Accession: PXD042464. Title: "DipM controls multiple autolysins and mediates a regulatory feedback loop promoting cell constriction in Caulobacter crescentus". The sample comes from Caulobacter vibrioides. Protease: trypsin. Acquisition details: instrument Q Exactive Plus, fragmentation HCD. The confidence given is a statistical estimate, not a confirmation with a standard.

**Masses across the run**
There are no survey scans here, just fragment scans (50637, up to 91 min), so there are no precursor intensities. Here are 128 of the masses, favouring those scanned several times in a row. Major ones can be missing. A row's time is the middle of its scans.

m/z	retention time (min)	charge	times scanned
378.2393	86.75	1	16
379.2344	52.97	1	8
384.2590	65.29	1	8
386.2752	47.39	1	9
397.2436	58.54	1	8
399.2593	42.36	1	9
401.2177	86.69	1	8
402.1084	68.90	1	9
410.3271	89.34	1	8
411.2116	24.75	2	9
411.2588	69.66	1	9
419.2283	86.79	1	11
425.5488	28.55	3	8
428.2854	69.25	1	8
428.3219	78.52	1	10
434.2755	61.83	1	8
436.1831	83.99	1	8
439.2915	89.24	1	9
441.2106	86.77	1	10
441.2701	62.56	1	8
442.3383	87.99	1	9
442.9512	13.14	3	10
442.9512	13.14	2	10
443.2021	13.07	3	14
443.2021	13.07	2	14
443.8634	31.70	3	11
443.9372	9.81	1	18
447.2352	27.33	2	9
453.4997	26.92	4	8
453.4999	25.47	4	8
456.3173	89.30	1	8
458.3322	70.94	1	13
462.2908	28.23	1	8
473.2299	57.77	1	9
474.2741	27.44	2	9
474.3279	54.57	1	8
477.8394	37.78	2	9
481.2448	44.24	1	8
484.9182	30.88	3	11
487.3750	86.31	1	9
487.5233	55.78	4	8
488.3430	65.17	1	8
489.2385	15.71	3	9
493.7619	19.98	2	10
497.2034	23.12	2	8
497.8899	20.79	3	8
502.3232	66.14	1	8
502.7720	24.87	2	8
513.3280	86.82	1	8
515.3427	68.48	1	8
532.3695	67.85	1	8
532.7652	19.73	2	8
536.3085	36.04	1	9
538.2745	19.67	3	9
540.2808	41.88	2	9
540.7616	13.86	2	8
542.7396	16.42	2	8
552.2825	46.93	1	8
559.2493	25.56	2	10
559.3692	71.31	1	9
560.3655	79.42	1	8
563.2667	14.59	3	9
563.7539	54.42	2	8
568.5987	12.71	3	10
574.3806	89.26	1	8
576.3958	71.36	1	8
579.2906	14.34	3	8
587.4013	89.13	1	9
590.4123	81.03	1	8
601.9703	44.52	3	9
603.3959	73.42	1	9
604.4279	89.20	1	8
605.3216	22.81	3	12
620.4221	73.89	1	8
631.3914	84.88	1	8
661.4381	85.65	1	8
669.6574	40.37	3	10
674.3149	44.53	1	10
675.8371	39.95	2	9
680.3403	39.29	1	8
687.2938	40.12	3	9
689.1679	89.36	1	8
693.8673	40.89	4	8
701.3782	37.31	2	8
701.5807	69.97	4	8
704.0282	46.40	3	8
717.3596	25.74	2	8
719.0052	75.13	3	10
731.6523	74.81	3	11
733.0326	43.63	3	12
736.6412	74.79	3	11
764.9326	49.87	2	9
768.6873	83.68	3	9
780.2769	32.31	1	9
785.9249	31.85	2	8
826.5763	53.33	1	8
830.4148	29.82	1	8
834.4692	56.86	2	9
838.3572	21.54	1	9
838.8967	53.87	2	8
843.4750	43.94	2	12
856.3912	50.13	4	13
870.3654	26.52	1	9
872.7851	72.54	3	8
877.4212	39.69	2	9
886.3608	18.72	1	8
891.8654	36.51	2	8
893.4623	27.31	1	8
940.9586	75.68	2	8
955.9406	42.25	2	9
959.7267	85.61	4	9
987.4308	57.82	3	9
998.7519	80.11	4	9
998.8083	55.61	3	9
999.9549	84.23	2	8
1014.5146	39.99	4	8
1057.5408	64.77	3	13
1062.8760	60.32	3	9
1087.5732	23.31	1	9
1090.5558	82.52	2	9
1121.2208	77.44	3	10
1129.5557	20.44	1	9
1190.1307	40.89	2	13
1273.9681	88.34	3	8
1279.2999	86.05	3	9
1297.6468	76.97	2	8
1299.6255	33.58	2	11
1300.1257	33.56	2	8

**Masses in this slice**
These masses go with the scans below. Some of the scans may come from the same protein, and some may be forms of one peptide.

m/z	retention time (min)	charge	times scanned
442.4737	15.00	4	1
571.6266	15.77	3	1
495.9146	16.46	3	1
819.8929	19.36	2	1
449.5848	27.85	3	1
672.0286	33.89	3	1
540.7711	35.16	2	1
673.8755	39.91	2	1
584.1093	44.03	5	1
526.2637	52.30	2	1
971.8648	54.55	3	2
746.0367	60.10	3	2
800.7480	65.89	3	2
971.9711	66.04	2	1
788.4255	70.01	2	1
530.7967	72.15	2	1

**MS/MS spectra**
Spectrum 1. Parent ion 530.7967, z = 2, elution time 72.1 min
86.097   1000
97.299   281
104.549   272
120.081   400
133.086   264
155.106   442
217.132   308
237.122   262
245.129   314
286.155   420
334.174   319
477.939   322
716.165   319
Matched peaks: {"86.097": "immonium L/I", "286.155": "b2", "120.081": "immonium F", "334.174": "y3", "245.129": "internal-PF", "217.132": "internal-PF-CO", "237.122": "y2"}
Putative IDs:
1) VWIQSLPFA (likely, 70%)

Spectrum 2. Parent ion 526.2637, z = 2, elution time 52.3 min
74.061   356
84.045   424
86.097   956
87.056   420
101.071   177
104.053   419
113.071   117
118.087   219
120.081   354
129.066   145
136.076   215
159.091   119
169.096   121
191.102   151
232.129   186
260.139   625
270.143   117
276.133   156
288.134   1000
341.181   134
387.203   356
Matched peaks: {"288.134": "b2", "260.139": "a2", "84.045": "immonium Q-NH3", "87.056": "immonium N", "74.061": "a1", "387.203": "b3", "120.081": "immonium F", "118.087": "y1", "232.129": "y2", "101.071": "immonium Q", "276.133": "internal-FQ", "159.091": "immonium W"}
Putative IDs:
1) TWVFQASNV (confident, 98%)

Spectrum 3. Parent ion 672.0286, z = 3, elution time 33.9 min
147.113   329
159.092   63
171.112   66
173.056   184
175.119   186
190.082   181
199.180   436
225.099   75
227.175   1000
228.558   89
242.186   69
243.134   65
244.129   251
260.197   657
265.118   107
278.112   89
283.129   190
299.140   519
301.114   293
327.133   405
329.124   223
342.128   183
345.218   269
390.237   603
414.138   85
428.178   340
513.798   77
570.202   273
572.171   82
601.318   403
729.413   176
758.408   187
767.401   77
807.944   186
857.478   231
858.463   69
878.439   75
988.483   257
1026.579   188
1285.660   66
Matched peaks: {"260.197": "y2", "601.318": "y5", "147.113": "y1", "301.114": "b3", "988.483": "b9", "857.478": "y15²⁺", "1026.579": "y9", "758.408": "y13²⁺", "807.944": "y14²⁺", "173.056": "b2", "342.128": "internal-PED", "729.413": "y6", "513.798": "y9²⁺", "242.186": "y2-H2O", "1285.660": "b12"}
Putative IDs:
1) DGQVVDRFAPTVKPEDLK (confident, 99%)

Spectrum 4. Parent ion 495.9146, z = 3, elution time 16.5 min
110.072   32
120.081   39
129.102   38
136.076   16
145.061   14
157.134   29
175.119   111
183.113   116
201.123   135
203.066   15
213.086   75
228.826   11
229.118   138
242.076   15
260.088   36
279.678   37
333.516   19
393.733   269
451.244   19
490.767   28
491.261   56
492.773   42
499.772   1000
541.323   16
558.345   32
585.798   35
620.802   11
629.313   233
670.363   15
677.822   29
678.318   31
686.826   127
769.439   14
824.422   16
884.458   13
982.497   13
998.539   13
Matched peaks: {"499.772": "y9²⁺", "393.733": "y7²⁺", "629.313": "y12²⁺", "229.118": "b2", "201.123": "a2", "686.826": "y13²⁺", "175.119": "y1", "213.086": "internal-DP", "491.261": "y9-NH3²⁺", "279.678": "y5²⁺", "260.088": "internal-DSG", "585.798": "y11²⁺", "558.345": "y5", "678.318": "y13-NH3²⁺", "677.822": "y13-H2O²⁺", "490.767": "y9-H2O²⁺", "451.244": "y8²⁺", "541.323": "y5-NH3", "670.363": "y6-NH3", "203.066": "internal-DS", "242.076": "internal-DSG-H2O", "769.439": "y7-NH3", "145.061": "internal-SG", "998.539": "y9", "884.458": "y8-NH3", "620.802": "y12-NH3²⁺"}
Putative IDs:
1) LDSGDPDVEAGVRR (confident, 99%)

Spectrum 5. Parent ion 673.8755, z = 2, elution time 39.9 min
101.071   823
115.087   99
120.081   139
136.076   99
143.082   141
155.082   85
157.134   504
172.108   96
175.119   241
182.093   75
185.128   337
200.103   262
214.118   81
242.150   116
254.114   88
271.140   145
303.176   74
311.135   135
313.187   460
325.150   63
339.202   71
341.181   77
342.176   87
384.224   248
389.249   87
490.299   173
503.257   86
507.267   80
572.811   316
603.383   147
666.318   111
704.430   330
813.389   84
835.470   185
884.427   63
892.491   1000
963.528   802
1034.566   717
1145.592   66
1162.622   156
Matched peaks: {"892.491": "y8", "101.071": "immonium Q", "963.528": "y9", "1034.566": "y10", "157.134": "a2", "313.187": "b3", "185.128": "b2", "704.430": "y6", "572.811": "y11-H2O²⁺", "200.103": "internal-QA", "384.224": "b4", "175.119": "y1", "835.470": "y7", "490.299": "y4", "1162.622": "y11", "603.383": "y5", "271.140": "internal-QAA", "143.082": "internal-AA", "242.150": "internal-LQ", "115.087": "internal-AA-CO", "172.108": "internal-QA-CO", "389.249": "y3", "1145.592": "y11-NH3"}
Putative IDs:
1) ALQAAGMTITTIR (confident, 99%)

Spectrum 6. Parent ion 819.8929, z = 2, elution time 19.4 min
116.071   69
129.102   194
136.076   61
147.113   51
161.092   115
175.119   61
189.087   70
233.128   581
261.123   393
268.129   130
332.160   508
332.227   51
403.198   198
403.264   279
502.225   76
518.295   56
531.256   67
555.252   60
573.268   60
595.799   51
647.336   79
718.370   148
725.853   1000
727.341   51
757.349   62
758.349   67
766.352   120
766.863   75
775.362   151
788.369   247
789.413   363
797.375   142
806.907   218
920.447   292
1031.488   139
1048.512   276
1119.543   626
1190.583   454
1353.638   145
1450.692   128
Matched peaks: {"725.853": "y14²⁺", "1119.543": "y11", "233.128": "internal-PY-CO", "332.160": "internal-PYA", "1190.583": "y12", "261.123": "internal-PY", "789.413": "y8", "920.447": "y9", "403.264": "y4", "1048.512": "y10", "403.198": "internal-PYAA", "129.102": "y1-H2O", "718.370": "y7", "1353.638": "y13", "1031.488": "y10-NH3", "268.129": "b3-H2O", "1450.692": "y14", "161.092": "a2", "647.336": "y6", "502.225": "b5-H2O", "189.087": "b2", "531.256": "internal-PYAAQ", "136.076": "immonium Y", "573.268": "b6-H2O", "518.295": "y5", "595.799": "y12²⁺", "147.113": "y1", "332.227": "y3"}
Putative IDs:
1) STPYAAQMAAEDAGKK (confident, 99%)

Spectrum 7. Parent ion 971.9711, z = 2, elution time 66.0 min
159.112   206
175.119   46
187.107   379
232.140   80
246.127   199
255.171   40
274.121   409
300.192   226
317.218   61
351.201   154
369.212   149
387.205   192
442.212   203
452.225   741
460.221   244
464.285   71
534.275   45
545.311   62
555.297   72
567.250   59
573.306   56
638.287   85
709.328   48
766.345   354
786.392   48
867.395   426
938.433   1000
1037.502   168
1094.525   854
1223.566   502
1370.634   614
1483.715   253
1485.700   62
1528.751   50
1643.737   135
Matched peaks: {"938.433": "y10", "1094.525": "y12", "452.225": "y4", "1370.634": "y14", "1223.566": "y13", "867.395": "y9", "274.121": "internal-LC(+57.02)", "187.107": "b2", "766.345": "y8", "1483.715": "y15", "460.221": "b4", "300.192": "b3", "159.112": "a2", "442.212": "b4-H2O", "246.127": "internal-LC(+57.02)-CO", "387.205": "internal-LC(+57.02)L", "1037.502": "y11", "1643.737": "y16", "638.287": "y6", "232.140": "y2", "555.297": "b5-H2O", "545.311": "a5", "567.250": "y5", "573.306": "b5", "709.328": "y7", "175.119": "y1", "534.275": "internal-LC(+57.02)LF"}
Putative IDs:
1) SVLC(+57.02)LFEGVATGAADGYGR (confident, 99%)

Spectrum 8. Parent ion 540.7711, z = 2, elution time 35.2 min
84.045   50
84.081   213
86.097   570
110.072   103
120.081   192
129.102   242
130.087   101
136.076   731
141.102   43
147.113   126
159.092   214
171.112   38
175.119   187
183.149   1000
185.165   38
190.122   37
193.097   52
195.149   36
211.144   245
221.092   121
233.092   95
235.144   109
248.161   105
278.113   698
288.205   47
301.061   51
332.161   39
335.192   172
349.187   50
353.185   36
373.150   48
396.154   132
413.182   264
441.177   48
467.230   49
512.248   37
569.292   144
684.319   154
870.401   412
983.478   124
Matched peaks: {"183.149": "a2", "136.076": "immonium Y", "86.097": "immonium L/I", "870.401": "y7", "211.144": "b2", "129.102": "y1-H2O", "159.092": "immonium W", "84.081": "immonium K-NH3", "335.192": "y3", "684.319": "y6", "569.292": "y5", "147.113": "y1", "983.478": "y8", "248.161": "y2", "130.087": "y1-NH3", "373.150": "internal-WDA", "512.248": "b4"}
Putative IDs:
1) PLWDAYSTK (confident, 99%)

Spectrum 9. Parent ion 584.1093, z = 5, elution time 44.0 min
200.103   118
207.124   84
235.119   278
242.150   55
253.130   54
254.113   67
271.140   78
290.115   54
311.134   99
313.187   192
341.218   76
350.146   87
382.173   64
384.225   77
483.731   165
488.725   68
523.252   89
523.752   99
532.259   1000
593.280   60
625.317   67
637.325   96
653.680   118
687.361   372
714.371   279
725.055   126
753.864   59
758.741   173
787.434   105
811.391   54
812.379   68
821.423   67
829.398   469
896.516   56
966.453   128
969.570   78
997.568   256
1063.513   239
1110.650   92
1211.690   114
Matched peaks: {"532.259": "y9²⁺", "829.398": "y7", "687.361": "y18³⁺", "714.371": "y6", "235.119": "internal-PH", "1063.513": "y9", "313.187": "b3", "758.741": "y20³⁺", "483.731": "y8²⁺", "966.453": "y8", "725.055": "y19³⁺", "200.103": "internal-QA", "653.680": "y17³⁺", "637.325": "y11²⁺", "350.146": "internal-PHN(+0.98)", "207.124": "internal-PH-CO", "271.140": "internal-QAA", "384.225": "b4", "341.218": "y3", "812.379": "y7-NH3", "821.423": "y22³⁺", "625.317": "b7-H2O", "242.150": "internal-LQ", "290.115": "internal-GMT"}
Putative IDs:
1) ALQAAGMTITTIRDVTPIPHN(+0.98)GC(+57.02)RPPK (confident, 99%)

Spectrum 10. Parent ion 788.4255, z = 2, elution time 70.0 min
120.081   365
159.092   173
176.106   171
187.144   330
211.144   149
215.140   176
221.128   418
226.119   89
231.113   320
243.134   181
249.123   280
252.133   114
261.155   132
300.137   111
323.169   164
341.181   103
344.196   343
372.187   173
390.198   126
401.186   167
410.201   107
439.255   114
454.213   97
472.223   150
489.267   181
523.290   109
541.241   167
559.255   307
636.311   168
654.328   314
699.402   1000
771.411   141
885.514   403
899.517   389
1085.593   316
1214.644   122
Matched peaks: {"699.402": "y6", "221.128": "a2", "899.517": "y8", "120.081": "immonium F", "344.196": "b3-H2O", "187.144": "internal-TI-CO", "231.113": "b2-H2O", "1085.593": "y9", "249.123": "b2", "243.134": "internal-IE", "489.267": "y4", "215.140": "internal-TI", "159.092": "immonium W", "372.187": "y3-H2O", "211.144": "internal-LP", "261.155": "y2", "390.198": "y3", "1214.644": "y10", "439.255": "internal-PLVE"}
Putative IDs:
1) FTIEWSLPLVENK (confident, 99%)

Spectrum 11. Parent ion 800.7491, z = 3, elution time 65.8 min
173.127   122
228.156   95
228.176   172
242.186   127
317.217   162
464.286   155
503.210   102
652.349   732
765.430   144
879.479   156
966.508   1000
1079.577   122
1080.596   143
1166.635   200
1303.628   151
Matched peaks: {"966.508": "y9", "652.349": "y6", "1166.635": "y11", "317.217": "y3", "879.479": "y8", "464.286": "y4", "1303.628": "b12-H2O", "765.430": "y7", "242.186": "b2", "1079.577": "y10", "503.210": "internal-PEEF"}
Putative IDs:
1) LKPEEFQGGTFSISNLGMFGIK (probable, 90%)

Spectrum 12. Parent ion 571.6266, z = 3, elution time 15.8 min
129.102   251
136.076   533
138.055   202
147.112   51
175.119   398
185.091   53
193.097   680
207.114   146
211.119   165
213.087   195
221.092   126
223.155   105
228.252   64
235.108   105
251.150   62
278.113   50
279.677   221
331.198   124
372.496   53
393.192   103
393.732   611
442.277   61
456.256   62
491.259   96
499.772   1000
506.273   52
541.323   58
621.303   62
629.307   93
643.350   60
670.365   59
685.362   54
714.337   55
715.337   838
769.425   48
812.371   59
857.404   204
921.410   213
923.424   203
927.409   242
Relative to scan 4, the neutral mass is about 227.14 Da heavier. Recurring here: scan 4's y1, y5²⁺, y7²⁺, y9²⁺ and y12²⁺. Shifted by that mass: that scan's b2 to 456.256 (b4 here).
Matched peaks: {"499.772": "y9²⁺", "715.337": "b7", "393.732": "y7²⁺", "175.119": "y1", "927.409": "b9", "279.677": "y5²⁺", "213.087": "internal-DP", "211.119": "b2-NH3", "491.259": "y9-NH3²⁺", "629.307": "y12²⁺", "456.256": "b4", "670.365": "y6-NH3", "541.323": "y5-NH3", "185.091": "internal-DP-CO", "769.425": "y7-NH3"}
Putative IDs:
1) ARLDSGDPDVEAGVRR (probable, 90%)
Likely also present: GYGDQDLAM(+15.99)R (2+, m/z 571.25): b2 221.092, b3 278.113, y3 393.192, y4 506.273, y5 621.303, y8 921.410

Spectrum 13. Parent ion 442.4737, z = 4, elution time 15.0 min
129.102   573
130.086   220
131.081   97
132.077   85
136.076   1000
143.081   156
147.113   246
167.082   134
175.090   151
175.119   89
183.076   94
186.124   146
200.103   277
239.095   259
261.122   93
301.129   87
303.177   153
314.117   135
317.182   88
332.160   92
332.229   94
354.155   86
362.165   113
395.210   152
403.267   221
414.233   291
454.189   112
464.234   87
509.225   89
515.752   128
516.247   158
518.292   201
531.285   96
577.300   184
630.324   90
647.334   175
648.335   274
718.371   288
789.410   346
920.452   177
Relative to scan 6, this peptide measures about 128.09 Da heavier. Shared peaks include scan 6's y1, y3, y4, y5, y6, y7, y8 and y9. Moved by the same mass: that scan's b2 to 317.182 (b3 here).
Matched peaks: {"136.076": "immonium Y", "129.102": "y1-H2O", "789.410": "y8", "414.233": "b4", "718.371": "y7", "200.103": "internal-AQ", "648.335": "b6", "147.113": "y1", "403.267": "y4", "130.086": "y1-NH3", "518.292": "y5", "577.300": "b5", "920.452": "y9", "647.334": "y6", "516.247": "b10-H2O²⁺", "143.081": "internal-AA", "395.210": "y8²⁺", "186.124": "internal-GK", "515.752": "y10-H2O²⁺", "332.229": "y3", "261.122": "internal-PY", "332.160": "internal-PYA", "630.324": "b6-H2O", "317.182": "b3"}
Putative IDs:
1) KSTPYAAQMAAEDAGKK (confident, 99%)

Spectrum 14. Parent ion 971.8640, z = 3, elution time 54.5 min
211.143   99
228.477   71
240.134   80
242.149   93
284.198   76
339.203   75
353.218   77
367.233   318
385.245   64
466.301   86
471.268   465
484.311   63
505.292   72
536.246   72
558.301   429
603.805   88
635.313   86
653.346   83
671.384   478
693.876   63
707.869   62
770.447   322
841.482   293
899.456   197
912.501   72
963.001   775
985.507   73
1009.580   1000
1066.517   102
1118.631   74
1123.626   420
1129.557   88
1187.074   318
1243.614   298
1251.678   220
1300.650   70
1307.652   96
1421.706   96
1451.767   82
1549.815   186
Matched peaks: {"1009.580": "y10", "671.384": "y6", "471.268": "y4", "558.301": "y5", "1123.626": "y11", "770.447": "y7", "367.233": "b4-H2O", "841.482": "y8", "1251.678": "y12", "1549.815": "b16", "242.149": "internal-LQ", "635.313": "internal-PSDHVV", "466.301": "b5-H2O", "240.134": "internal-PAA", "284.198": "b3", "339.203": "internal-PAAV", "1118.631": "b11", "536.246": "internal-PSDHV", "505.292": "y10²⁺", "385.245": "b4", "484.311": "b5"}
Putative IDs:
1) VALTVPSDHVVSSTGVLQNPAAVLSPAQR (probable, 90%)

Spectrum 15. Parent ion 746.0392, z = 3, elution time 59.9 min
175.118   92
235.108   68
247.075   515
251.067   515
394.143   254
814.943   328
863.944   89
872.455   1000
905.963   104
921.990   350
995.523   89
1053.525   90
Matched peaks: {"872.455": "y15²⁺", "247.075": "b2", "921.990": "y16²⁺", "814.943": "y14²⁺", "394.143": "b3", "175.118": "y1", "863.944": "y15-NH3²⁺", "995.523": "y17²⁺"}
Putative IDs:
1) MDFVDGTTETVRIPAEIWR (probable, 90%)

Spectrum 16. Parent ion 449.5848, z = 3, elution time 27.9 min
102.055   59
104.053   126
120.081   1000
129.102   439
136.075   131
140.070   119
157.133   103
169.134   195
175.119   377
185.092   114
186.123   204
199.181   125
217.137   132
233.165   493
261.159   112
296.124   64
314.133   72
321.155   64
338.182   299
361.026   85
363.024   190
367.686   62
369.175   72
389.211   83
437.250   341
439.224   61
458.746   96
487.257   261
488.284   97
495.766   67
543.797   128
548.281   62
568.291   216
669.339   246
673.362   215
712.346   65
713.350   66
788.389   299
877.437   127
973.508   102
Matched peaks: {"120.081": "immonium F", "233.165": "a2", "175.119": "y1", "788.389": "y7", "487.257": "y9²⁺", "673.362": "y6", "186.123": "internal-GK", "543.797": "y10²⁺", "261.159": "b2", "973.508": "y9", "488.284": "y4", "458.746": "y8²⁺", "389.211": "y3"}
Putative IDs:
1) FLIGKDGQVVDR (confident, 99%)

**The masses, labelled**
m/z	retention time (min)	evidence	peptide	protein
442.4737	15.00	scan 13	KSTPYAAQMAAEDAGKK	rpsK
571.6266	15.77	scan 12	ARLDSGDPDVEAGVRR	Membrane alanine aminopeptidase (A0A0H3C5Y0)
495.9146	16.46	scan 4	LDSGDPDVEAGVRR	Membrane alanine aminopeptidase (A0A0H3C5Y0)
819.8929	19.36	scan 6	STPYAAQMAAEDAGKK	rpsK
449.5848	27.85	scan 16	FLIGKDGQVVDR	Glutathione peroxidase (A0A0H3C8V1)
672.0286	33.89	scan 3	DGQVVDRFAPTVKPEDLK	Glutathione peroxidase (A0A0H3C8V1)
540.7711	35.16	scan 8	PLWDAYSTK	Membrane alanine aminopeptidase (A0A0H3C5Y0)
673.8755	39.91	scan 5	ALQAAGMTITTIR	rpsK
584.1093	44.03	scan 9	ALQAAGMTITTIRDVTPIPHN(+0.98)GC(+57.02)RPPK	rpsK
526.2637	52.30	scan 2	TWVFQASNV	Membrane alanine aminopeptidase (A0A0H3C5Y0)
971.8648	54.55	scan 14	VALTVPSDHVVSSTGVLQNPAAVLSPAQR	Membrane alanine aminopeptidase (A0A0H3C5Y0)
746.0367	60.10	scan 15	MDFVDGTTETVRIPAEIWR	Membrane alanine aminopeptidase (A0A0H3C5Y0)
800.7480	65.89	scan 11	LKPEEFQGGTFSISNLGMFGIK	Acetyltransferase component of pyruvate dehydrogenase complex (A0A0H3C893)
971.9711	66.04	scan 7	SVLC(+57.02)LFEGVATGAADGYGR	Acetolactate synthase (A0A0H3C5S6)
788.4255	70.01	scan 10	FTIEWSLPLVENK	Membrane alanine aminopeptidase (A0A0H3C5Y0)
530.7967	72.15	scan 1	VWIQSLPFA (uncertain)	AIM24 family protein (A0A0H3C5S8), if the peptide is right

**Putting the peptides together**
- Scans 2, 4, 8, 10, 12, 14 and 15: 7 peptides of Membrane alanine aminopeptidase (CCNA_01202, A0A0H3C5Y0). These scans cover residues 187-199, 259-287, 321-329, 371-379, 602-617 and 704-722 of its 807 residues.
- Scans 3 and 16: 2 peptides of Glutathione peroxidase (CCNA_01804, A0A0H3C8V1). These scans cover residues 131-153 of its 160 residues.
- Scans 5, 6, 9 and 13: 4 peptides of Small ribosomal subunit protein uS11 (rpsK, B8H4F7). These scans cover residues 57-73 and 99-125 of its 129 residues.